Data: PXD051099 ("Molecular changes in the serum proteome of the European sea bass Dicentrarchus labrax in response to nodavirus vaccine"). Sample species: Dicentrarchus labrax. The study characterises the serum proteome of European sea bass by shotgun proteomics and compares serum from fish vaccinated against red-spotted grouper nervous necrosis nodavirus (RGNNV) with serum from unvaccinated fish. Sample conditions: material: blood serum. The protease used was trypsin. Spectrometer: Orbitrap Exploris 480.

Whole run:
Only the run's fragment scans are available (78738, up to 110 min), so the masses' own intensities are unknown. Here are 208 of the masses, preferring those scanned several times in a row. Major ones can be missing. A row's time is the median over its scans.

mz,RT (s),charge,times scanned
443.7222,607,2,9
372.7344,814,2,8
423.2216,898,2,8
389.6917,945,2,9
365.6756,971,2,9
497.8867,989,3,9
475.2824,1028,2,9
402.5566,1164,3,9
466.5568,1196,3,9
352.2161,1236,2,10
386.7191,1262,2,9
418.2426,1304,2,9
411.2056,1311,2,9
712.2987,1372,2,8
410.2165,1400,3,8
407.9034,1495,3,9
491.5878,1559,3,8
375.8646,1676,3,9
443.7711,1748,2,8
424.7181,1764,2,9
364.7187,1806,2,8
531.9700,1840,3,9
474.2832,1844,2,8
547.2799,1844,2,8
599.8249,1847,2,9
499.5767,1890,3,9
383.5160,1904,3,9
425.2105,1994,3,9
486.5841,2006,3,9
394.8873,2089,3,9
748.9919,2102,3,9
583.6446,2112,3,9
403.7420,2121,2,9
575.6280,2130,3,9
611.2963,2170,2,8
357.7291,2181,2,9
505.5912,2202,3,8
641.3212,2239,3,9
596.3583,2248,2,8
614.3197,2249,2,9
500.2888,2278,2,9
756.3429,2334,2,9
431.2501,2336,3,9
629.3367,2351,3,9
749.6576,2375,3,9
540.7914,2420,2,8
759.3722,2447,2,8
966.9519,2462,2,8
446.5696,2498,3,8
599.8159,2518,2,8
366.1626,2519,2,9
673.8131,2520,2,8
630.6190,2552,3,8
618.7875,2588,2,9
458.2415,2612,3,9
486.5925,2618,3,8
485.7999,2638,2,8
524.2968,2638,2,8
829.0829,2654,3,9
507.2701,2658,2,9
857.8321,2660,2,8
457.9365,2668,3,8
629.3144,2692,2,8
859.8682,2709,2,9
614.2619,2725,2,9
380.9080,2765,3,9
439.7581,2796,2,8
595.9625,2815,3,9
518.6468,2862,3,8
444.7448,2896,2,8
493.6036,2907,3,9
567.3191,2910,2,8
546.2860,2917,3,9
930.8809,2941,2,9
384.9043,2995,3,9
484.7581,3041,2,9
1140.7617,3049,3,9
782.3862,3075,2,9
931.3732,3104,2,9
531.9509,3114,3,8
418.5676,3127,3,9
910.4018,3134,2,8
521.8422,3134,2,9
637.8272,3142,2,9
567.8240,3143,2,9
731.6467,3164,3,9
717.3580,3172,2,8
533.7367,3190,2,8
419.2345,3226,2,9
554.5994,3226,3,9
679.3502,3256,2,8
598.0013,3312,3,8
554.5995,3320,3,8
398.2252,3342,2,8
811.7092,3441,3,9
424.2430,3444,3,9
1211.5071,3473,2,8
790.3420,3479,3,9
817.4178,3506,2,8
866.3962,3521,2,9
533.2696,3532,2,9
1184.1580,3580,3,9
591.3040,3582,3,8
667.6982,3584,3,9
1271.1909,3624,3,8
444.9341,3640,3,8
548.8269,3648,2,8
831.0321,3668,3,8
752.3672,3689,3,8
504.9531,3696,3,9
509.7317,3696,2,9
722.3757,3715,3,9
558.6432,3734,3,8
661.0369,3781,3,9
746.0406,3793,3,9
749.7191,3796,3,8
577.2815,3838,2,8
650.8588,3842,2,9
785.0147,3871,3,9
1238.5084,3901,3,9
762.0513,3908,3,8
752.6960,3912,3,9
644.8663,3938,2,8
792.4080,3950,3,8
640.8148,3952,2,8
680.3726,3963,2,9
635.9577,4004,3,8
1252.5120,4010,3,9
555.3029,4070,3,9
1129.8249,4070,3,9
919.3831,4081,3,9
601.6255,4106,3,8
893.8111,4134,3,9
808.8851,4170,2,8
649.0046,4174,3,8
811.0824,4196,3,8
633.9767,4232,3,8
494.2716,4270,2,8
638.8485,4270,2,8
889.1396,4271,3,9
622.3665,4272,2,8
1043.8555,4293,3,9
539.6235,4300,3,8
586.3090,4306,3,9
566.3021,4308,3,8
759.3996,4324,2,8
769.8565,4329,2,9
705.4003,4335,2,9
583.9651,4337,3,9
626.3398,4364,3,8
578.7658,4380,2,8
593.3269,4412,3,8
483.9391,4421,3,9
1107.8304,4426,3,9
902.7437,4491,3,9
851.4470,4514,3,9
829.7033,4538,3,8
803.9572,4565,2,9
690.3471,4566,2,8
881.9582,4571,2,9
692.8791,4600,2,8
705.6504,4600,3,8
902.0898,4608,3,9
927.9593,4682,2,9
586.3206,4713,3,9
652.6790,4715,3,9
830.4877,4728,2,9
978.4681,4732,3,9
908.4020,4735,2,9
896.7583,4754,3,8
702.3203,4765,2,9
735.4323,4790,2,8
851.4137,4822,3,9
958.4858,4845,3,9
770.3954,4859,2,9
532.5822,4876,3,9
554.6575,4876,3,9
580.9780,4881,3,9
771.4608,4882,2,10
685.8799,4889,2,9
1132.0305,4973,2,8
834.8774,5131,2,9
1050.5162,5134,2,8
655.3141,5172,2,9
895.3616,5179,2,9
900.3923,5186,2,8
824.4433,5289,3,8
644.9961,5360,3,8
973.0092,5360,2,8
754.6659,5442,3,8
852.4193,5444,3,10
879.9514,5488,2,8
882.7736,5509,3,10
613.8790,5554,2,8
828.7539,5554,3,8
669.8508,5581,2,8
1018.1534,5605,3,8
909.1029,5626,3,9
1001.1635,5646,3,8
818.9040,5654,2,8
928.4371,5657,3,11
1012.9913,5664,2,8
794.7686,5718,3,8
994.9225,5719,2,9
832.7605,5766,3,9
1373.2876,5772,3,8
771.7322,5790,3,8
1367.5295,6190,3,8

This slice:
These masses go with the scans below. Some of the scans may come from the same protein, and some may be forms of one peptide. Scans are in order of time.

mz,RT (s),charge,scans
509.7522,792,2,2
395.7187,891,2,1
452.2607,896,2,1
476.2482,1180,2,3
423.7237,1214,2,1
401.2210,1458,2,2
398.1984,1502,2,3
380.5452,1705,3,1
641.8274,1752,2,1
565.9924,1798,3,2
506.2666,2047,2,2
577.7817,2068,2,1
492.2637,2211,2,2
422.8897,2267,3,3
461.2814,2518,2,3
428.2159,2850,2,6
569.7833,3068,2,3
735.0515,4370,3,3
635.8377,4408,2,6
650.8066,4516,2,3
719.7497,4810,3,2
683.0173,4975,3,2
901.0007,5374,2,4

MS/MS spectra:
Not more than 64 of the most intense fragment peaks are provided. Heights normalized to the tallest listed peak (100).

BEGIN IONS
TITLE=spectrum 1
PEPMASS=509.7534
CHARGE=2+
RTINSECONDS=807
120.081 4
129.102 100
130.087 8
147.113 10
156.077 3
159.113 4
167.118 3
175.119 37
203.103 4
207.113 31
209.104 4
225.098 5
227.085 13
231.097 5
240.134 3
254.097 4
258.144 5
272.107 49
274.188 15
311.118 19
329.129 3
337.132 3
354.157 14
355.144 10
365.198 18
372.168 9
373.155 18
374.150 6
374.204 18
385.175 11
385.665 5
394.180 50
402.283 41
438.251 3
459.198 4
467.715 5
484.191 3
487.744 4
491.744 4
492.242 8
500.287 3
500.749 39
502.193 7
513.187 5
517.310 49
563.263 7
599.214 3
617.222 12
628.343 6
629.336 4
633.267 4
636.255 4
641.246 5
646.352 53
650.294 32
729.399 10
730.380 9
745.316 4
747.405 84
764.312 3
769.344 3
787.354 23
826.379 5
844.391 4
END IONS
Plausible peptides:
1. C[+39.9949]KTEDKVR (prob. 0.90)
Source protein: Serpin peptidase inhibitor, clade A (alpha-1 antiproteinase, antitrypsin), member 10b (serpina10b, A0A8C4EM21)
Assignments:
y1 +R: 175.119
y2 +V: 274.188
y3 +K: 402.283
y4 +D: 517.310
y5 +E: 646.352
y6 +T: 747.405
y6++: 374.204
y7++ +K: 438.251
b2 +C[+39.9949]K: 272.107
b3 +T: 373.155
b4 +E: 502.193
b5 +D: 617.222
b6 +K: 745.316
b7 +V: 844.391
y4-NH3: 500.287
y5-H2O: 628.343
y6-NH3: 730.380
y6-H2O++: 365.198
b2-H2O: 254.097
b3-H2O: 355.144
b4-H2O: 484.191
b5-H2O: 599.214
b7-H2O: 826.379
prec-H2O++: 500.749
TE-CO internal: 203.103
TE internal: 231.097

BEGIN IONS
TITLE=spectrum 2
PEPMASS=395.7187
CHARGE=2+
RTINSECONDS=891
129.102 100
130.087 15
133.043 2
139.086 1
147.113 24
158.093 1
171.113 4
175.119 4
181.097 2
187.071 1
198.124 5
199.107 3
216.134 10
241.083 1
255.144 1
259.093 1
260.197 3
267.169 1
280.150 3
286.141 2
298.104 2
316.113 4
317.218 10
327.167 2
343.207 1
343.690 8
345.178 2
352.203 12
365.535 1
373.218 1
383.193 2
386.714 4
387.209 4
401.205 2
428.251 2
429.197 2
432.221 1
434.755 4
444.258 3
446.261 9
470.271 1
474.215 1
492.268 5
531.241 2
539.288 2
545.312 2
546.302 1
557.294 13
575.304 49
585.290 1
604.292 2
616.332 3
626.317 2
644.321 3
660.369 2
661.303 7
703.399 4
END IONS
Plausible peptides:
1. SKEEGLK (prob. 0.99)
Source protein: Serpin peptidase inhibitor, clade A (alpha-1 antiproteinase, antitrypsin), member 10b (serpina10b, A0A8C4EM21)
Assignments:
y1 +K: 147.113
y2 +L: 260.197
y3 +G: 317.218
y4 +E: 446.261
y5 +E: 575.304
y6 +K: 703.399
y6++: 352.203
b2 +SK: 216.134
b3 +E: 345.178
b4 +E: 474.215
b5 +G: 531.241
b6 +L: 644.321
y1-H2O: 129.102
y1-NH3: 130.087
y4-H2O: 428.251
y5-H2O: 557.294
y6-NH3++: 343.690
b2-H2O: 198.124
b2-NH3: 199.107
b3-H2O: 327.167
b6-H2O: 626.317
a6: 616.332
prec-H2O++: 386.714
prec-NH3++: 387.209
GL internal: 171.113
EG internal: 187.071
EE-H2O internal: 241.083
EE internal: 259.093
EEG-H2O internal: 298.104
EEG internal: 316.113
EEGL internal: 429.197

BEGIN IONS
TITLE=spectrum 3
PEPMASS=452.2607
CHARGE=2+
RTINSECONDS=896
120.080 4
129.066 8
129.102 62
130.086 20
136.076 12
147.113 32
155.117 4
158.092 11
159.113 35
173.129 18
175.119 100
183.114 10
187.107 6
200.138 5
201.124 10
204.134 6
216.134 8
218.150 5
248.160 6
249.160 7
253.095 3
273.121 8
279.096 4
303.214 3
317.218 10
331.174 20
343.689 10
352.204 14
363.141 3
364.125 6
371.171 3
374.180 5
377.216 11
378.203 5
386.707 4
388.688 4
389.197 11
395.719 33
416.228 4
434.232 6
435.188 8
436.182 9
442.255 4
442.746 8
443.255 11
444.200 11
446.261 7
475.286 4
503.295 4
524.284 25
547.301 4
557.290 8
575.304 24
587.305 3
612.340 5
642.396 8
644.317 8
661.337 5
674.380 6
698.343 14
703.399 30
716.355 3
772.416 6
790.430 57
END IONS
Against scan 2, the neutral mass is about 113.08 Da heavier. Recurring here: scan 2's y1, y3, y4, y5, y6 and y6++. Moved by the same mass: that scan's b4 to 587.305 (b5 here).
Plausible peptides:
1. LSKEEGLK (prob. 0.99)
Source protein: Serpin peptidase inhibitor, clade A (alpha-1 antiproteinase, antitrypsin), member 10b (serpina10b, A0A8C4EM21)
Assignments:
y1 +K: 147.113
y3 +GL: 317.218
y4 +E: 446.261
y5 +E: 575.304
y6 +K: 703.399
y6++: 352.204
y7 +S: 790.430
y7++: 395.719
b2 +LS: 201.124
b5 +KEE: 587.305
y1-H2O: 129.102
y1-NH3: 130.086
y5-H2O: 557.290
y6-NH3++: 343.689
y7-H2O: 772.416
b2-H2O: 183.114
a2: 173.129
prec-H2O++: 443.255

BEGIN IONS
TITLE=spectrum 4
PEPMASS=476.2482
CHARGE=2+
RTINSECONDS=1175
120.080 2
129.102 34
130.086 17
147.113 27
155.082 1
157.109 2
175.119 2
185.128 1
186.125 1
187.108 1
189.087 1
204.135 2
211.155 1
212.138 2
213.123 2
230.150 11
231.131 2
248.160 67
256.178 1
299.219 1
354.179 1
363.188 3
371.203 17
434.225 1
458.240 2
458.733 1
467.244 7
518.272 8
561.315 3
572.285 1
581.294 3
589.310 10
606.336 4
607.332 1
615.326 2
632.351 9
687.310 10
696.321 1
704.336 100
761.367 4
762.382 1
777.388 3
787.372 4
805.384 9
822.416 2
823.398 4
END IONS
Plausible peptides:
1. RVDFADTK (prob. 0.99)
Source protein: Serpin peptidase inhibitor, clade A (alpha-1 antiproteinase, antitrypsin), member 10b (serpina10b, A0A8C4EM21)
Assignments:
y1 +K: 147.113
y2 +T: 248.160
y3 +D: 363.188
y4 +A: 434.225
y5 +F: 581.294
y6 +D: 696.321
b2 +RV: 256.178
b3 +D: 371.203
b4 +F: 518.272
b5 +A: 589.310
b6 +D: 704.336
b7 +T: 805.384
y1-H2O: 129.102
y1-NH3: 130.086
y2-H2O: 230.150
y2-NH3: 231.131
b3-NH3: 354.179
b5-NH3: 572.285
b6-NH3: 687.310
b7-H2O: 787.372
a5: 561.315
a7: 777.388
prec-H2O++: 467.244
imm F: 120.080

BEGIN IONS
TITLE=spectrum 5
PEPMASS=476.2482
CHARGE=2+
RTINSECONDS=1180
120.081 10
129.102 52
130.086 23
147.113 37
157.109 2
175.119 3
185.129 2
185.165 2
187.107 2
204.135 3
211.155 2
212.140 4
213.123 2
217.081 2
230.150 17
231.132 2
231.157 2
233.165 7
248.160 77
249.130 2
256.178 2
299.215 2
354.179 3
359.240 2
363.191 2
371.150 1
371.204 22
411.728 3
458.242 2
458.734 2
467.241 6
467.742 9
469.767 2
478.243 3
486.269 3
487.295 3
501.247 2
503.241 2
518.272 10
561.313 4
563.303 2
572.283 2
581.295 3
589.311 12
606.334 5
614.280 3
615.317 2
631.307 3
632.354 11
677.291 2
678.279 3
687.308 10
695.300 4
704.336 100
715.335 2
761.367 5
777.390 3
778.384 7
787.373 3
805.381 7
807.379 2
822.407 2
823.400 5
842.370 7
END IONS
The same precursor as scan 4 and at about the same time. The peaks in common include scan 4's b4, b5, b6, b7, y1, y2, y3 and y5.
Plausible peptides:
1. RVDFADTK (prob. 0.99)
Source protein: Serpin peptidase inhibitor, clade A (alpha-1 antiproteinase, antitrypsin), member 10b (serpina10b, A0A8C4EM21)
Assignments:
y1 +K: 147.113
y2 +T: 248.160
y3 +D: 363.191
y5 +FA: 581.295
b2 +RV: 256.178
b3 +D: 371.204
b4 +F: 518.272
b5 +A: 589.311
b6 +D: 704.336
b7 +T: 805.381
y1-H2O: 129.102
y1-NH3: 130.086
y2-H2O: 230.150
y2-NH3: 231.132
b3-NH3: 354.179
b4-NH3: 501.247
b5-NH3: 572.283
b6-NH3: 687.308
b7-H2O: 787.373
a5: 561.313
a7: 777.390
prec-H2O++: 467.241
DT internal: 217.081
imm F: 120.081

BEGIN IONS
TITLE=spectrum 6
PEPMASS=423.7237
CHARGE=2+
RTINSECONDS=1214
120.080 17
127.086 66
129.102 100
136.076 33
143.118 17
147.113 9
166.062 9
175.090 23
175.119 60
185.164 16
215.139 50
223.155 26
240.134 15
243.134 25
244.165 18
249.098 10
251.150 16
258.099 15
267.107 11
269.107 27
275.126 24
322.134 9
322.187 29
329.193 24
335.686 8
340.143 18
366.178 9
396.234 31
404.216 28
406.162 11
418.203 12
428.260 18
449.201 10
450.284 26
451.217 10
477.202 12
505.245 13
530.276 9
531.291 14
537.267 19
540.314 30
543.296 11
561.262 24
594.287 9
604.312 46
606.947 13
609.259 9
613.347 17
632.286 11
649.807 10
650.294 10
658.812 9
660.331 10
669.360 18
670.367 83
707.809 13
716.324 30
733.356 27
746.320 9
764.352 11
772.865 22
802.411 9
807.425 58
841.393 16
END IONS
Plausible peptides:
1. LEVNM[+15.9949]PK (prob. 0.99)
Source protein: Serpin peptidase inhibitor, clade A (alpha-1 antiproteinase, antitrypsin), member 10b (serpina10b, A0A8C4EM21)
Assignments:
y1 +K: 147.113
y2 +P: 244.165
y4 +NM[+15.9949]: 505.245
y5 +V: 604.312
y6 +E: 733.356
b2 +LE: 243.134
y1-H2O: 129.102
y5-CH4SO: 540.314
y6-CH4SO: 669.360
y6-NH3: 716.324
a2: 215.139

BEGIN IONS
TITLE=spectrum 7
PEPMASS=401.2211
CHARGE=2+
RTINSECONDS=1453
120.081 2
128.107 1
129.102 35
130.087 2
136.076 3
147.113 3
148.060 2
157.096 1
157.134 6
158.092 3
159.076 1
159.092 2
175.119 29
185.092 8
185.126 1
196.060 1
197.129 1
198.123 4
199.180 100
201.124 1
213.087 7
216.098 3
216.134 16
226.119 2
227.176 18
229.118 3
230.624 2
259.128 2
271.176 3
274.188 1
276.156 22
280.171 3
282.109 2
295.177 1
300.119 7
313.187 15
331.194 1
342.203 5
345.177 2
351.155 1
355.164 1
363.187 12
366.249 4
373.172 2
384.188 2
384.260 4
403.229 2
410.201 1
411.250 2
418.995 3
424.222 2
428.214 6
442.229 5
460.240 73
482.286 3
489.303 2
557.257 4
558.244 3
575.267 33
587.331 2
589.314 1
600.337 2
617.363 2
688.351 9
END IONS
Plausible peptides:
1. LIDPSKE (prob. 0.99)
Source protein: Serpin peptidase inhibitor, clade A (alpha-1 antiproteinase, antitrypsin), member 10b (serpina10b, A0A8C4EM21)
Assignments:
y1 +E: 148.060
y2 +K: 276.156
y3 +S: 363.187
y4 +P: 460.240
y4++: 230.624
y5 +D: 575.267
y6 +I: 688.351
b2 +LI: 227.176
b3 +D: 342.203
y2-NH3: 259.128
y3-H2O: 345.177
y4-H2O: 442.229
y5-H2O: 557.257
y5-NH3: 558.244
a2: 199.180
PS-CO internal: 157.096
PS internal: 185.092
SK-H2O internal: 198.123
ID-CO internal: 201.124
DP internal: 213.087
SK internal: 216.134
ID internal: 229.118
DPS-H2O internal: 282.109
PSK-H2O internal: 295.177
DPS internal: 300.119
PSK internal: 313.187
DPSK internal: 428.214

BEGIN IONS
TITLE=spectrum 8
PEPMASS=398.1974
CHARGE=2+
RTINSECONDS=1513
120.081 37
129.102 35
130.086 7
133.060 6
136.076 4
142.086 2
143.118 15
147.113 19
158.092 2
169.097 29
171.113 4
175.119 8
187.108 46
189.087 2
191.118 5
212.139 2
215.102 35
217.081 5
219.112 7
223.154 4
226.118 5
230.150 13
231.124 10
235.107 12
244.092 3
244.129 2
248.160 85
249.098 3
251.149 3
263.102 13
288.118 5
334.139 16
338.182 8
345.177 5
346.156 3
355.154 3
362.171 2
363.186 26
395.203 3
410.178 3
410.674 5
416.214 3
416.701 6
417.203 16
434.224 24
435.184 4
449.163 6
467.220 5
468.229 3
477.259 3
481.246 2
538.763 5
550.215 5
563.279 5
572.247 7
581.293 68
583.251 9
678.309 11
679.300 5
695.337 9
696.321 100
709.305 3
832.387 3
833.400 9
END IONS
Against scan 4, this peptide measures about 156.10 Da lighter. Shared peaks include that scan's y1, y2, y3, y4, y5 and y6. Moved by the same mass: scan 4's b3 to 215.102 (b2 here), b4 to 362.171 (b3 here).
Plausible peptides:
1. VDFADTK (prob. 0.99)
Source protein: Serpin peptidase inhibitor, clade A (alpha-1 antiproteinase, antitrypsin), member 10b (serpina10b, A0A8C4EM21)
Assignments:
y1 +K: 147.113
y2 +T: 248.160
y3 +D: 363.186
y4 +A: 434.224
y5 +F: 581.293
y6 +D: 696.321
b2 +VD: 215.102
b3 +F: 362.171
y1-H2O: 129.102
y1-NH3: 130.086
y2-H2O: 230.150
y3-H2O: 345.177
y4-H2O: 416.214
y5-H2O: 563.279
y6-H2O: 678.309
a2: 187.108
DT-CO internal: 189.087
FA-CO internal: 191.118
DT internal: 217.081
FA internal: 219.112
DF-CO internal: 235.107
DF internal: 263.102
ADT internal: 288.118
DFA internal: 334.139
FADT internal: 435.184
DFAD internal: 449.163
imm F: 120.081

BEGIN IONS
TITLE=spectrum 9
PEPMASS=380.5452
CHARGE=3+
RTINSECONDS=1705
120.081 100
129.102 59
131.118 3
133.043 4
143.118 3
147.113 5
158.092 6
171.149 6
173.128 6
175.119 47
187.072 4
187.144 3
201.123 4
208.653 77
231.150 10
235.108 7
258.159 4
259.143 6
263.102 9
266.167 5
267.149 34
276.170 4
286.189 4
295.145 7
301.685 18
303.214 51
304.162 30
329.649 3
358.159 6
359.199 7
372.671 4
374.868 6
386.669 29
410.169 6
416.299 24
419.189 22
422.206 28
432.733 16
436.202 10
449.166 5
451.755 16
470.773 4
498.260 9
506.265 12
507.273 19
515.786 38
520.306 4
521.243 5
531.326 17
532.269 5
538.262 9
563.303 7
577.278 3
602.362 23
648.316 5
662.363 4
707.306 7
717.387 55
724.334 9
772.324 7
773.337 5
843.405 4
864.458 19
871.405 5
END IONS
Plausible peptides:
1. KFFDADIKR (prob. 0.99)
Source protein: Serpin peptidase inhibitor, clade A (alpha-1 antiproteinase, antitrypsin), member 10b (serpina10b, A0A8C4EM21)
Assignments:
y1 +R: 175.119
y2 +K: 303.214
y3 +I: 416.299
y3++: 208.653
y4 +D: 531.326
y4++: 266.167
y5 +A: 602.362
y5++: 301.685
y6 +D: 717.387
y6++: 359.199
y7 +F: 864.458
y7++: 432.733
y8++ +F: 506.265
b2 +KF: 276.170
b4 +FD: 538.262
b6 +AD: 724.334
y1-NH3: 158.092
y2-NH3: 286.189
b2-H2O: 258.159
b2-NH3: 259.143
b4-NH3: 521.243
b6-NH3: 707.306
prec-NH3+++: 374.868
DA internal: 187.072
FD-CO internal: 235.108
FD internal: 263.102
FF-CO internal: 267.149
FF internal: 295.145
FFD internal: 410.169
FDAD internal: 449.166
imm F: 120.081

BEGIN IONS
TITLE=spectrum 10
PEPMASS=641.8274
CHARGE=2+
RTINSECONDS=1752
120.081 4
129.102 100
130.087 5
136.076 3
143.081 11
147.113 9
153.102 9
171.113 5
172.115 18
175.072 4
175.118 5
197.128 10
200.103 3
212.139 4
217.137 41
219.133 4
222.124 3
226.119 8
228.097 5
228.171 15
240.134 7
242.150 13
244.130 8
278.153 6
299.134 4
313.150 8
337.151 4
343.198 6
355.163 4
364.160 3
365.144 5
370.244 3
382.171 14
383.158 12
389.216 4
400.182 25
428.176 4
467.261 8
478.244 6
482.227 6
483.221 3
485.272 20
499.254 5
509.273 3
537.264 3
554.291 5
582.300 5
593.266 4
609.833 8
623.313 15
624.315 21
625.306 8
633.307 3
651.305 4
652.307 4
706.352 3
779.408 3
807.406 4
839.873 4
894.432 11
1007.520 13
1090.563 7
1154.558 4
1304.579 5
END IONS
Plausible peptides:
1. KM[+15.9949]ISTLDAMTR (prob. 0.90)
Source protein: Serpin peptidase inhibitor, clade A (alpha-1 antiproteinase, antitrypsin), member 10b (serpina10b, A0A8C4EM21)
Assignments:
y1 +R: 175.118
y4 +AMT: 478.244
y5 +D: 593.266
y6 +L: 706.352
y7 +T: 807.406
y8 +S: 894.432
y9 +I: 1007.520
y10 +M[+15.9949]: 1154.558
b3 +KM[+15.9949]I: 389.216
b2-CH4SO: 212.139
prec-NH3++: 633.307

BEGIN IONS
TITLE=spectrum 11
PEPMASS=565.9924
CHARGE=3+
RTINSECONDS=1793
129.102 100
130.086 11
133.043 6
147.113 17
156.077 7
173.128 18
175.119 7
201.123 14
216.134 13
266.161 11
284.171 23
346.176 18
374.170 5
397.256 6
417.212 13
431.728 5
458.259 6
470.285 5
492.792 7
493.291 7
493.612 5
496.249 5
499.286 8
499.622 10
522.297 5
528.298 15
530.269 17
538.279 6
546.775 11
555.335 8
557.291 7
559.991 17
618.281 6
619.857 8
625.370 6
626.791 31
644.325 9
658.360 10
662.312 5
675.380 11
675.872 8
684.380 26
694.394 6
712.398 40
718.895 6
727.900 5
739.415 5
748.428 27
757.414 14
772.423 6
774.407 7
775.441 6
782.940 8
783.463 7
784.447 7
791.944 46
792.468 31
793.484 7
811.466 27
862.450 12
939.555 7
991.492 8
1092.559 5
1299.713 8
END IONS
Relative to scan 3, this peptide measures about 792.45 Da heavier. Shared peaks include scan 3's b2 and y1. Shifted by that mass, divided by the ion's charge: scan 3's y6++ to 748.428 (y13++ here), y7++ to 791.944 (y14++ here).
Plausible peptides:
1. LSKEEGLKVSEVLHK (prob. 0.99)
Source protein: Serpin peptidase inhibitor, clade A (alpha-1 antiproteinase, antitrypsin), member 10b (serpina10b, A0A8C4EM21)
Assignments:
y1 +K: 147.113
y2 +H: 284.171
y3 +L: 397.256
y5 +EV: 625.370
y6 +S: 712.398
y7 +V: 811.466
y8 +K: 939.555
y8++: 470.285
y10++ +GL: 555.335
y11++ +E: 619.857
y12++ +E: 684.380
y13++ +K: 748.428
y13+++: 499.286
y14++ +S: 791.944
y14+++: 528.298
b2 +LS: 201.123
b4 +KE: 458.259
b6 +EG: 644.325
b7 +L: 757.414
b9++ +KV: 492.792
b12 +SEV: 1299.713
y1-H2O: 129.102
y1-NH3: 130.086
y2-H2O: 266.161
y6-H2O: 694.394
y12-H2O++: 675.380
y12-NH3++: 675.872
y13-H2O++: 739.415
y14-H2O++: 782.940
a2: 173.128
prec-H2O+++: 559.991
SK internal: 216.134
b9++ isotope: 493.291
y13+++ isotope: 499.622

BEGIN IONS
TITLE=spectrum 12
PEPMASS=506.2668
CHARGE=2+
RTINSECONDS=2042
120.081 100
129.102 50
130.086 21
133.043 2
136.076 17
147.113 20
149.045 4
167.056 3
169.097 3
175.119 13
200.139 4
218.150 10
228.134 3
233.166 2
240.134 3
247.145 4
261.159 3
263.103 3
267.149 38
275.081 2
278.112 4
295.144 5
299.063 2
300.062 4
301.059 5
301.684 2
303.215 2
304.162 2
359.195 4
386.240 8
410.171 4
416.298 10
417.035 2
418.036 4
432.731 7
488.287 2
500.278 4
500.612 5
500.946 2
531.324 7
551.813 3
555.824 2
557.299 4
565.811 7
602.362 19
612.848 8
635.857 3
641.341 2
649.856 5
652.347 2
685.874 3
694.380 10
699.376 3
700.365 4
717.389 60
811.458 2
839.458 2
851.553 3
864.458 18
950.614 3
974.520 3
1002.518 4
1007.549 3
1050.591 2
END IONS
Against scan 9, the neutral mass is about 128.09 Da lighter. The peaks in common include that scan's y3, y4, y5, y5++, y6, y6++, y7 and y7++. Moved by the same mass: scan 9's b4 to 410.171 (b3 here).
Plausible peptides:
1. FFDADIKR (prob. 0.99)
Source protein: Serpin peptidase inhibitor, clade A (alpha-1 antiproteinase, antitrypsin), member 10b (serpina10b, A0A8C4EM21)
Assignments:
y1 +R: 175.119
y2 +K: 303.215
y3 +I: 416.298
y4 +D: 531.324
y5 +A: 602.362
y5++: 301.684
y6 +D: 717.389
y6++: 359.195
y7 +F: 864.458
y7++: 432.731
b2 +FF: 295.144
b3 +D: 410.171
y6-H2O: 699.376
y6-NH3: 700.365
a2: 267.149
FD internal: 263.103
imm F: 120.081

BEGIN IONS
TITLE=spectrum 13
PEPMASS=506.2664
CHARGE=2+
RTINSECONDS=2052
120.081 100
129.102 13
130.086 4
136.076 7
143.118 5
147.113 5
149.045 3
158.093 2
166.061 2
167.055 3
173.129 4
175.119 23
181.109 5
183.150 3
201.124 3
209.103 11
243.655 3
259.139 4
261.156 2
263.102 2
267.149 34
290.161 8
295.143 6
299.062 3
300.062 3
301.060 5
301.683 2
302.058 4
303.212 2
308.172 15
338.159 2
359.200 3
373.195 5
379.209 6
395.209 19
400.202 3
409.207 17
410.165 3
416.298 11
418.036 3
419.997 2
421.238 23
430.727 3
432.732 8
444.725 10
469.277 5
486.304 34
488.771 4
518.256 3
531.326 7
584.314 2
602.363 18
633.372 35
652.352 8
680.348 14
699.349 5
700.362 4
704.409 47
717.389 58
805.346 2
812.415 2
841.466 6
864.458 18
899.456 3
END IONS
Same precursor as scan 12 and at about the same time. Shared peaks include scan 12's y3, y4, y5, y5++, y6, y6++, y7 and y7++.
Plausible peptides:
1. FFDADIKR (prob. 0.99)
Source protein: Serpin peptidase inhibitor, clade A (alpha-1 antiproteinase, antitrypsin), member 10b (serpina10b, A0A8C4EM21)
Assignments:
y1 +R: 175.119
y2 +K: 303.212
y3 +I: 416.298
y4 +D: 531.326
y5 +A: 602.363
y5++: 301.683
y6 +D: 717.389
y6++: 359.200
y7 +F: 864.458
y7++: 432.732
b2 +FF: 295.143
y1-NH3: 158.093
y6-NH3: 700.362
a2: 267.149
FD internal: 263.102
imm F: 120.081

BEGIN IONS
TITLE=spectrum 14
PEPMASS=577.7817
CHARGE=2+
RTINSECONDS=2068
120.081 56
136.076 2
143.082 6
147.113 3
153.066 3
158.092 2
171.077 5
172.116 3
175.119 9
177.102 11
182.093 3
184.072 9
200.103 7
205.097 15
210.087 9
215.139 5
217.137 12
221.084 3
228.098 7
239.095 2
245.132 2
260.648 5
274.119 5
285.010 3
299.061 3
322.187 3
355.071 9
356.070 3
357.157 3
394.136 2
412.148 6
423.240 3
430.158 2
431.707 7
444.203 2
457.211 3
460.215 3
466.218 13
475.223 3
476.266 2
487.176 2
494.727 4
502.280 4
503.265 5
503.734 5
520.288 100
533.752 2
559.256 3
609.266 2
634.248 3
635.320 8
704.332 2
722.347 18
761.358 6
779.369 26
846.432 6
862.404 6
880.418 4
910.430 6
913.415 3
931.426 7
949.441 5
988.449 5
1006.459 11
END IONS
Plausible peptides:
1. MISTLDAM[+15.9949]TR (prob. 0.90)
Source protein: Serpin peptidase inhibitor, clade A (alpha-1 antiproteinase, antitrypsin), member 10b (serpina10b, A0A8C4EM21)
Assignments:
y1 +R: 175.119
y5: 609.266
y6 +L: 722.347
y8 +ST: 910.430
b2 +MI: 245.132
y1-NH3: 158.092
y8-CH4SO: 846.432
a2: 217.137

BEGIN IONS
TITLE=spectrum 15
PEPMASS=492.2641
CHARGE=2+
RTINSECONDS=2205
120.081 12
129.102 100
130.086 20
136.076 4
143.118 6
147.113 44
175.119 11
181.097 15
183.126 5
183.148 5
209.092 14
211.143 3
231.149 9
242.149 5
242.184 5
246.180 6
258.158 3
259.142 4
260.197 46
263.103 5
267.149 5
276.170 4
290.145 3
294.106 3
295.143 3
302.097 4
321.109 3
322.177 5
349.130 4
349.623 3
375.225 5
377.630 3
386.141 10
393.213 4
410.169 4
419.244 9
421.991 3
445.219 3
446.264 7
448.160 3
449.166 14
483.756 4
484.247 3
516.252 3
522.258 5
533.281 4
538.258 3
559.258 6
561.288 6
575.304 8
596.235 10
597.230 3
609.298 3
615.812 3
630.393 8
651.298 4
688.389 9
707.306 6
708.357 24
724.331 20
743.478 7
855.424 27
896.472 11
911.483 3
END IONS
Compared with scan 9, the neutral mass is about 156.10 Da lighter. Recurring here: scan 9's b2 and b6. Moved by the same mass: scan 9's y2 to 147.113 (y1 here), y3 to 260.197 (y2 here), y4 to 375.225 (y3 here), y5 to 446.264 (y4 here), y6 to 561.288 (y5 here).
Plausible peptides:
1. KFFDADIK (prob. 0.99)
Source protein: Serpin peptidase inhibitor, clade A (alpha-1 antiproteinase, antitrypsin), member 10b (serpina10b, A0A8C4EM21)
Assignments:
y1 +K: 147.113
y2 +I: 260.197
y3 +D: 375.225
y4 +A: 446.264
y5 +D: 561.288
y6 +F: 708.357
y7 +F: 855.424
b2 +KF: 276.170
b5 +FDA: 609.298
b6 +D: 724.331
y1-H2O: 129.102
y1-NH3: 130.086
y2-H2O: 242.184
b2-H2O: 258.158
b2-NH3: 259.142
b6-NH3: 707.306
DAD internal: 302.097
FFD internal: 410.169
FDAD internal: 449.166
imm F: 120.081

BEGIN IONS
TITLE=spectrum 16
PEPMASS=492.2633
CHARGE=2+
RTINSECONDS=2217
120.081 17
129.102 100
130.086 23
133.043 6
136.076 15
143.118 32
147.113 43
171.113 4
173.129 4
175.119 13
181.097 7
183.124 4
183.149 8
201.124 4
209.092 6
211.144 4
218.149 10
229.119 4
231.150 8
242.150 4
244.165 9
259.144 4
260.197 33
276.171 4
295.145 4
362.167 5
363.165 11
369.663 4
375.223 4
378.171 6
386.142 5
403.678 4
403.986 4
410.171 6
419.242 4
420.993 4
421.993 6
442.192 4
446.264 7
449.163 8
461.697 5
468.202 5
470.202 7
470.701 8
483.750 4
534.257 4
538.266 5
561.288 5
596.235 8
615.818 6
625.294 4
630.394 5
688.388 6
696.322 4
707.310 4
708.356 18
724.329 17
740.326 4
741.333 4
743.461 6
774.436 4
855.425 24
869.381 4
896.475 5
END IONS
The same precursor as scan 15 and at about the same time. The peaks in common include that scan's b6, y1, y2, y3, y4, y5, y6 and y7.
Plausible peptides:
1. KFFDADIK (prob. 0.99)
Source protein: Serpin peptidase inhibitor, clade A (alpha-1 antiproteinase, antitrypsin), member 10b (serpina10b, A0A8C4EM21)
Assignments:
y1 +K: 147.113
y2 +I: 260.197
y3 +D: 375.223
y4 +A: 446.264
y5 +D: 561.288
y6 +F: 708.356
y7 +F: 855.425
b2 +KF: 276.171
b4 +FD: 538.266
b6 +AD: 724.329
y1-H2O: 129.102
y1-NH3: 130.086
b2-NH3: 259.144
b6-NH3: 707.310
prec-NH3++: 483.750
FFD internal: 410.171
FDAD internal: 449.163
imm F: 120.081

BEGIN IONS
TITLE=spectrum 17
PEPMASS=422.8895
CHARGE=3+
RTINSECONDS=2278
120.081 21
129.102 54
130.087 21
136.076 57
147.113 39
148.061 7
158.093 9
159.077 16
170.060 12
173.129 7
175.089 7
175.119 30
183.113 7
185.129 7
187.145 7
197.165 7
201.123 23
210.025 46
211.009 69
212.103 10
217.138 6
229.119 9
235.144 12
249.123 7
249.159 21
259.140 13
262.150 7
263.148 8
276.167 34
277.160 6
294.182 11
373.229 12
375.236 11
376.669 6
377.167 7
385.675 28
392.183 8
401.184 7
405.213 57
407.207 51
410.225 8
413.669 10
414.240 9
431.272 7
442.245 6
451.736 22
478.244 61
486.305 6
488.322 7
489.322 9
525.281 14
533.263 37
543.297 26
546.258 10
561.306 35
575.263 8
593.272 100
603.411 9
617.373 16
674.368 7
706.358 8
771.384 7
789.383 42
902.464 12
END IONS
Against scan 10, this peptide measures about 15.99 Da lighter. The peaks in common include scan 10's y1, y4, y5 and y6. Moved by the same mass: that scan's b3 to 373.229.
Plausible peptides:
1. KMISTLDAMTR (prob. 0.99)
Source protein: Serpin peptidase inhibitor, clade A (alpha-1 antiproteinase, antitrypsin), member 10b (serpina10b, A0A8C4EM21)
Assignments:
y1 +R: 175.119
y2 +T: 276.167
y3 +M: 407.207
y4 +A: 478.244
y5 +D: 593.272
y6 +L: 706.358
b3 +KMI: 373.229
b5 +ST: 561.306
y1-NH3: 158.093
y2-NH3: 259.140
y5-H2O: 575.263
b4-H2O: 442.245
b5-H2O: 543.297

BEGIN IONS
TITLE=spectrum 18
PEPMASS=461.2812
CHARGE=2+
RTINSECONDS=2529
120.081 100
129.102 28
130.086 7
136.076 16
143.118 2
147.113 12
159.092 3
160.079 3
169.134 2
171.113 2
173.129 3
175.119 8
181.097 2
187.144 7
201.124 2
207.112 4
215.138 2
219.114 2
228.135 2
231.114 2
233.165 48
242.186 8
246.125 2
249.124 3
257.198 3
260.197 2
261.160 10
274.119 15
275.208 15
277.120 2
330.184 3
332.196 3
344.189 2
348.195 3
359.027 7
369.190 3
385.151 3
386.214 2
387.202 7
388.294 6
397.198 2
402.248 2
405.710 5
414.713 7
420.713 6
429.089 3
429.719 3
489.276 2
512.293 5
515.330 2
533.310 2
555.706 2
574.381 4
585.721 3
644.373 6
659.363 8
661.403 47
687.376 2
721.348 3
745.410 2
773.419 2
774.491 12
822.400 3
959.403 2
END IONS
Plausible peptides:
1. FLSWIKK (prob. 0.99)
Source protein: Serpin peptidase inhibitor, clade A (alpha-1 antiproteinase, antitrypsin), member 10b (serpina10b, A0A8C4EM21)
Assignments:
y1 +K: 147.113
y2 +K: 275.208
y3 +I: 388.294
y4 +W: 574.381
y5 +S: 661.403
y6 +L: 774.491
b2 +FL: 261.160
b3 +S: 348.195
y1-H2O: 129.102
y1-NH3: 130.086
y2-H2O: 257.198
y5-NH3: 644.373
b3-H2O: 330.184
a2: 233.165
LS-CO internal: 173.129
LS internal: 201.124
IK internal: 242.186
SW-CO internal: 246.125
SW internal: 274.119
LSW-H2O internal: 369.190
LSW internal: 387.202
imm F: 120.081
imm W: 159.092

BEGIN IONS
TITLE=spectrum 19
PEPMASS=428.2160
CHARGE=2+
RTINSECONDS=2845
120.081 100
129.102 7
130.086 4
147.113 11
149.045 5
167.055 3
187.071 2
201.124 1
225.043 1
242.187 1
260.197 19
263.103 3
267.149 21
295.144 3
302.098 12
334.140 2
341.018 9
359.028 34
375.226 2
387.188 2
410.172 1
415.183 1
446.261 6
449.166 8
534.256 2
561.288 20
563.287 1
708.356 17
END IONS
Relative to scan 16, the neutral mass is about 128.09 Da lighter. The peaks in common include scan 16's y1, y2, y3, y4, y5 and y6. Moved by the same mass: scan 16's b4 to 410.172 (b3 here).
Plausible peptides:
1. FFDADIK (prob. 0.99)
Source protein: Serpin peptidase inhibitor, clade A (alpha-1 antiproteinase, antitrypsin), member 10b (serpina10b, A0A8C4EM21)
Assignments:
y1 +K: 147.113
y2 +I: 260.197
y3 +D: 375.226
y4 +A: 446.261
y5 +D: 561.288
y6 +F: 708.356
b2 +FF: 295.144
b3 +D: 410.172
y1-H2O: 129.102
y1-NH3: 130.086
y2-H2O: 242.187
a2: 267.149
DA internal: 187.071
FD internal: 263.103
DAD internal: 302.098
FDA internal: 334.140
DADI internal: 415.183
FDAD internal: 449.166
imm F: 120.081

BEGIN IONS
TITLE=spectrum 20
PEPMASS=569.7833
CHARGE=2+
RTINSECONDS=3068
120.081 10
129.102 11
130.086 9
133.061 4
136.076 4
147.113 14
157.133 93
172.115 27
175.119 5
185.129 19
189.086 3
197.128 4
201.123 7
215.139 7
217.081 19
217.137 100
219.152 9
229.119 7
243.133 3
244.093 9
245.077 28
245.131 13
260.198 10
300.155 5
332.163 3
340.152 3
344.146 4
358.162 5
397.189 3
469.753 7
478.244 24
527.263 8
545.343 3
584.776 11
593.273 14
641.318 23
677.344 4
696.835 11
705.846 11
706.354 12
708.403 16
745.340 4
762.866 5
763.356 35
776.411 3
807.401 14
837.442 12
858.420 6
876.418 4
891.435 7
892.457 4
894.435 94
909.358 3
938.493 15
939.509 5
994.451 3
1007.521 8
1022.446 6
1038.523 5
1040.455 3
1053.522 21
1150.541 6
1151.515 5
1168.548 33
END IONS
Compared with scan 14, the neutral mass is about 16.00 Da lighter. Recurring here: that scan's b2 and y1. Moved by the same mass: scan 14's y5 to 593.273, y6 to 706.354, y8 to 894.435.
Plausible peptides:
1. MISTLDAMTR (prob. 0.99)
Source protein: Serpin peptidase inhibitor, clade A (alpha-1 antiproteinase, antitrypsin), member 10b (serpina10b, A0A8C4EM21)
Assignments:
y1 +R: 175.119
y4 +AMT: 478.244
y5 +D: 593.273
y6 +L: 706.354
y7 +T: 807.401
y8 +S: 894.435
y9 +I: 1007.521
b2 +MI: 245.131
b3 +S: 332.163
y8-H2O: 876.418
a2: 217.137
Probable second peptide in the scan: ALDQLDDTEYRELK [z=3] - y1 147.113, b2 185.129, y2 260.198, b3 300.155, y4 545.343, y5 708.403, y6 837.442, y7 938.493, y8 1053.522, y9 1168.548

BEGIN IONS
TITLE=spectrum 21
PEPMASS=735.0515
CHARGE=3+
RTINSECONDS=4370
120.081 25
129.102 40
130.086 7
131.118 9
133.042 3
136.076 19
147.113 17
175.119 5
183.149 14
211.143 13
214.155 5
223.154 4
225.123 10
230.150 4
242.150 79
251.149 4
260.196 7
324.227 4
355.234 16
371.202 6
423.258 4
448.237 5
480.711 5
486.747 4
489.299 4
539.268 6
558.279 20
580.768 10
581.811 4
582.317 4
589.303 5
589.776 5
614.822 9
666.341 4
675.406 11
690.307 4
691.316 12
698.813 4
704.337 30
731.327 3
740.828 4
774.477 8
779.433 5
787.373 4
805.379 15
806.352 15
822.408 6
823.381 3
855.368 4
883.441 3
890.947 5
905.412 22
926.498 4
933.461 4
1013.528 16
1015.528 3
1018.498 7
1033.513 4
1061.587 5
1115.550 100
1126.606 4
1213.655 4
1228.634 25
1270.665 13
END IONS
Compared with scan 4, the neutral mass is about 1251.65 Da heavier. The peaks in common include that scan's b3, b5, b6, b7 and y1.
Plausible peptides:
1. RVDFADTKGSISFINEYIK (prob. 0.99)
Source protein: Serpin peptidase inhibitor, clade A (alpha-1 antiproteinase, antitrypsin), member 10b (serpina10b, A0A8C4EM21)
Assignments:
y1 +K: 147.113
y2 +I: 260.196
y3 +Y: 423.258
y5 +NE: 666.341
y6 +I: 779.433
y7 +F: 926.498
y8 +S: 1013.528
y9 +I: 1126.606
y10 +S: 1213.655
y11 +G: 1270.665
b3 +RVD: 371.202
b5 +FA: 589.303
b6 +D: 704.337
b7 +T: 805.379
b8 +K: 933.461
b10++ +GS: 539.268
b16++: 890.947
y1-H2O: 129.102
y1-NH3: 130.086
b2-NH3++: 120.081
b7-H2O: 787.373
b9-H2O++: 486.747
imm Y: 136.076

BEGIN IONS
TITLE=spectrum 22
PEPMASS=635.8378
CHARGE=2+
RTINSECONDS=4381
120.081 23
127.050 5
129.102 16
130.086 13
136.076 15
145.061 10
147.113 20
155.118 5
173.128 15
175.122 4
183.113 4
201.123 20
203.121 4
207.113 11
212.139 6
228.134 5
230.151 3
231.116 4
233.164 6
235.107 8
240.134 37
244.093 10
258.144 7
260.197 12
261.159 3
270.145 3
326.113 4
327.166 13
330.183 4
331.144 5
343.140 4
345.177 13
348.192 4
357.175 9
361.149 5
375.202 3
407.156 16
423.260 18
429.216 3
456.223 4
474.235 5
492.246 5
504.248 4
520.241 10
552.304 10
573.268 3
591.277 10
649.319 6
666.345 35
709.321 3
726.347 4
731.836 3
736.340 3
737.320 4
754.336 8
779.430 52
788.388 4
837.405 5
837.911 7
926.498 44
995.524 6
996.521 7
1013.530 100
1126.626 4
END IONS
Against scan 21, the neutral mass is about 932.47 Da lighter. Shared peaks include scan 21's y1, y2, y3, y5, y6, y7 and y8.
Plausible peptides:
1. GSISFINEYIK (prob. 0.99)
Source protein: Serpin peptidase inhibitor, clade A (alpha-1 antiproteinase, antitrypsin), member 10b (serpina10b, A0A8C4EM21)
Assignments:
y1 +K: 147.113
y2 +I: 260.197
y3 +Y: 423.260
y4 +E: 552.304
y5 +N: 666.345
y6 +I: 779.430
y7 +F: 926.498
y8 +S: 1013.530
b2 +GS: 145.061
b3 +I: 258.144
b4 +S: 345.177
b5 +F: 492.246
y1-H2O: 129.102
y1-NH3: 130.086
y5-NH3: 649.319
y8-H2O: 995.524
b2-H2O: 127.050
b3-H2O: 240.134
b4-H2O: 327.166
b5-H2O: 474.235
a3: 230.151
SI-CO internal: 173.128
SI-H2O internal: 183.113
SI internal: 201.123
SF-CO internal: 207.113
IN internal: 228.134
FI-CO internal: 233.164
SF internal: 235.107
NE internal: 244.093
FI internal: 261.159
ISF-H2O internal: 330.183
ISF internal: 348.192
INE internal: 357.175
FIN internal: 375.202
NEY internal: 407.156
FINE internal: 504.248
INEY internal: 520.241
imm F: 120.081
imm Y: 136.076
y8-H2O isotope: 996.521

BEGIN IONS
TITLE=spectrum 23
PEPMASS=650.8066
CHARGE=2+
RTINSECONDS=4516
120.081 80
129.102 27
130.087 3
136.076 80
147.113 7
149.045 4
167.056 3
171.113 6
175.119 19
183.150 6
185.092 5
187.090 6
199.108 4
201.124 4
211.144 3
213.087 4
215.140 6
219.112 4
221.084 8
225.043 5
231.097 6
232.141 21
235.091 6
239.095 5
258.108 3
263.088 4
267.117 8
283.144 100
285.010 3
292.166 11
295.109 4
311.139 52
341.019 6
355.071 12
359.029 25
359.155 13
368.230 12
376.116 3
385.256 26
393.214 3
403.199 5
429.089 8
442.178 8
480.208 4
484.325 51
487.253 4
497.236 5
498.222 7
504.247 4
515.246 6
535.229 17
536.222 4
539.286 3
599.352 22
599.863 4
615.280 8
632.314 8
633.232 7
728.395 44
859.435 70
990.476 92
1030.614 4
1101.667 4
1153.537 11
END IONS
Plausible peptides:
1. FYMMEDVPLR (prob. 0.99)
Source protein: Serpin peptidase inhibitor, clade A (alpha-1 antiproteinase, antitrypsin), member 10b (serpina10b, A0A8C4EM21)
Assignments:
y1 +R: 175.119
y3 +PL: 385.256
y4 +V: 484.325
y5 +D: 599.352
y6 +E: 728.395
y7 +M: 859.435
y8 +M: 990.476
y9 +Y: 1153.537
b2 +FY: 311.139
b3 +M: 442.178
y3-NH3: 368.230
a2: 283.144
PL-CO internal: 183.150
PL internal: 211.144
MM-CO internal: 235.091
MM internal: 263.088
YM-CO internal: 267.117
YM internal: 295.109
MED internal: 376.116
imm F: 120.081
imm Y: 136.076

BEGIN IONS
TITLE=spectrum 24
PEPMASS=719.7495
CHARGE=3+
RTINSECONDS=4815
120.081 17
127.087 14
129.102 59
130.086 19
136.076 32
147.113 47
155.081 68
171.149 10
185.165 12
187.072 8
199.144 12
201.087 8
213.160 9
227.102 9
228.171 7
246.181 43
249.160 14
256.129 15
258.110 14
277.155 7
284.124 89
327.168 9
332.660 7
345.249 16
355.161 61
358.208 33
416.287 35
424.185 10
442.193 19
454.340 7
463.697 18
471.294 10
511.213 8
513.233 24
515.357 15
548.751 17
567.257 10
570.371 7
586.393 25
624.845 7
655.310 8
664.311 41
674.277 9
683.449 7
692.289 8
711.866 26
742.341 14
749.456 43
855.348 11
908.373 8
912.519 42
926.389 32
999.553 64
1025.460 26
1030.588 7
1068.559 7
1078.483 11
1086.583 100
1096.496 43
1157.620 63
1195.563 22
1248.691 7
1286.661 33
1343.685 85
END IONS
Plausible peptides:
1. VLKLPYQEGVSM[+15.9949]LIVLPNK (prob. 0.90)
Source protein: Serpin peptidase inhibitor, clade A (alpha-1 antiproteinase, antitrypsin), member 10b (serpina10b, A0A8C4EM21)
Assignments:
y1 +K: 147.113
y3 +PN: 358.208
y4 +L: 471.294
y5 +V: 570.371
y6 +I: 683.449
y9 +SM[+15.9949]L: 1030.588
b2 +VL: 213.160
b4 +KL: 454.340
y1-H2O: 129.102
y1-NH3: 130.086
b12-H2O: 1343.685
a2: 185.165
imm Y: 136.076

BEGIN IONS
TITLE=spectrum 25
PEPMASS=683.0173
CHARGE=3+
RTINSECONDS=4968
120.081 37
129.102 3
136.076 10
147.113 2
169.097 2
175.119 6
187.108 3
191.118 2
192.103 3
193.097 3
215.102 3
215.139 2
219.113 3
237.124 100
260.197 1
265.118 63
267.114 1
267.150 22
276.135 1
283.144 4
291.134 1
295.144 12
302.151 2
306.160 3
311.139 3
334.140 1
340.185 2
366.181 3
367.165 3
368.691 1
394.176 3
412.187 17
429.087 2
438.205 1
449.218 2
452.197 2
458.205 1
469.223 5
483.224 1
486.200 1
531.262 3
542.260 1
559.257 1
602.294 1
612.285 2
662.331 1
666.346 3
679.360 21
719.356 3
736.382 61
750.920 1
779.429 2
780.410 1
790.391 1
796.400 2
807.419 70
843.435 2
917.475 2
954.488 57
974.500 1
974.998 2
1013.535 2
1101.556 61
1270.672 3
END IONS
Against scan 21, this peptide measures about 156.10 Da lighter. Recurring here: that scan's y1, y2, y5, y6, y8 and y11. Moved by the same mass: scan 21's b3 to 215.102 (b2 here).
Plausible peptides:
1. VDFADTKGSISFINEYIK (prob. 0.90)
Source protein: Serpin peptidase inhibitor, clade A (alpha-1 antiproteinase, antitrypsin), member 10b (serpina10b, A0A8C4EM21)
Assignments:
y1 +K: 147.113
y2 +I: 260.197
y5 +NEY: 666.346
y6 +I: 779.429
y8 +SF: 1013.535
y11 +GSI: 1270.672
y15++: 843.435
b2 +VD: 215.102
y1-H2O: 129.102
a2: 187.108
imm F: 120.081
imm Y: 136.076
Probable second peptide in the scan: TYFFAGPIYMR [z=2] - y1 175.119, b2 265.118, y2 306.160, b3 412.187, y3 469.223, b4 559.257, y5 679.360, y6 736.382, y7 807.419, y8 954.488, y9 1101.556

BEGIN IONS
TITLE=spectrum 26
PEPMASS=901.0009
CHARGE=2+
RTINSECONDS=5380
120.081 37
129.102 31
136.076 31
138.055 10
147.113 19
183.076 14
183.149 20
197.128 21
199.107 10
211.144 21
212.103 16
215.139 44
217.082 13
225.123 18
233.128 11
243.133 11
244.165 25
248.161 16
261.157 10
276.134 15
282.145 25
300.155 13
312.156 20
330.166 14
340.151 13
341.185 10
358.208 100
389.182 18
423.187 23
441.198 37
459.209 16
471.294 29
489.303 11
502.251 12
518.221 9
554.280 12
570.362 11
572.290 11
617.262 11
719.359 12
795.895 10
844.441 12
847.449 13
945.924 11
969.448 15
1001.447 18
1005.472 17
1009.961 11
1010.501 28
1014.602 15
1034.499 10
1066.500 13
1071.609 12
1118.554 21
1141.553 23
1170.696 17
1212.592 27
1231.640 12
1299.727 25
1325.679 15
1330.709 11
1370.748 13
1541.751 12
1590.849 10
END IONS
Relative to scan 24, the neutral mass is about 356.24 Da lighter. The peaks in common include scan 24's y1, y3, y4 and y5.
Plausible peptides:
1. LPYQEGVSMLIVLPNK (prob. 0.99)
Source protein: Serpin peptidase inhibitor, clade A (alpha-1 antiproteinase, antitrypsin), member 10b (serpina10b, A0A8C4EM21)
Assignments:
y1 +K: 147.113
y2 +N: 261.157
y3 +P: 358.208
y4 +L: 471.294
y5 +V: 570.362
y9: 1014.602
y11 +GV: 1170.696
y12 +E: 1299.727
y14 +YQ: 1590.849
b2 +LP: 211.144
b9: 1005.472
b10 +L: 1118.554
b11 +I: 1231.640
b12 +V: 1330.709
y1-H2O: 129.102
y3-NH3: 341.185
a2: 183.149
PYQ internal: 389.182
PYQE internal: 518.221
imm Y: 136.076
Probable second peptide in the scan: ELDTLIQDSM[+15.9949]SELAMYKDDLQTK [z=3] - b2 243.133, y2 248.161, b4 459.209, y4 489.303, b5 572.290, y6 719.359, y7 847.449, y9 1141.553, y10 1212.592, y11 1325.679, y13 1541.751

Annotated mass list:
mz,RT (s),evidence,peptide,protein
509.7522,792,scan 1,C[+39.9949]KTEDKVR,serpina10b
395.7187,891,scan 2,SKEEGLK,serpina10b
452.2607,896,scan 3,LSKEEGLK,serpina10b
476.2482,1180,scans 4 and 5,RVDFADTK,serpina10b
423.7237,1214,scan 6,LEVNM[+15.9949]PK,serpina10b
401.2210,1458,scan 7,LIDPSKE,serpina10b
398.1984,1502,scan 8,VDFADTK,serpina10b
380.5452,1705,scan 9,KFFDADIKR,serpina10b
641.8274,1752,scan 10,KM[+15.9949]ISTLDAMTR,serpina10b
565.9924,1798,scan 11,LSKEEGLKVSEVLHK,serpina10b
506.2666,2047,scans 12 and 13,FFDADIKR,serpina10b
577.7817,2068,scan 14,MISTLDAM[+15.9949]TR,serpina10b
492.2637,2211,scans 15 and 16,KFFDADIK,serpina10b
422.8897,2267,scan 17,KMISTLDAMTR,serpina10b
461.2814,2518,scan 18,FLSWIKK,serpina10b
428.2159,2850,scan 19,FFDADIK,serpina10b
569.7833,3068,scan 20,MISTLDAMTR,serpina10b
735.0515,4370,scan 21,RVDFADTKGSISFINEYIK,serpina10b
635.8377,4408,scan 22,GSISFINEYIK,serpina10b
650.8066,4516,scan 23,FYMMEDVPLR,serpina10b
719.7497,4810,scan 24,VLKLPYQEGVSM[+15.9949]LIVLPNK,serpina10b
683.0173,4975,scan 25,VDFADTKGSISFINEYIK,serpina10b
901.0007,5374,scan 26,LPYQEGVSMLIVLPNK,serpina10b

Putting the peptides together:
- Scans 1, 2, 3, 4, 5, 6, 7, 8, 9, 10, 11, 12, 13, 14, 15, 16, 17, 18, 19, 20, 21, 22, 23, 24, 25 and 26: 21 peptides of Serpin peptidase inhibitor, clade A (alpha-1 antiproteinase, antitrypsin), member 10b (serpina10b, A0A8C4EM21). These scans cover residues 169-214, 260-269, 272-290, 306-312, 318-324, 355-369 and 422-428 of its 428 residues.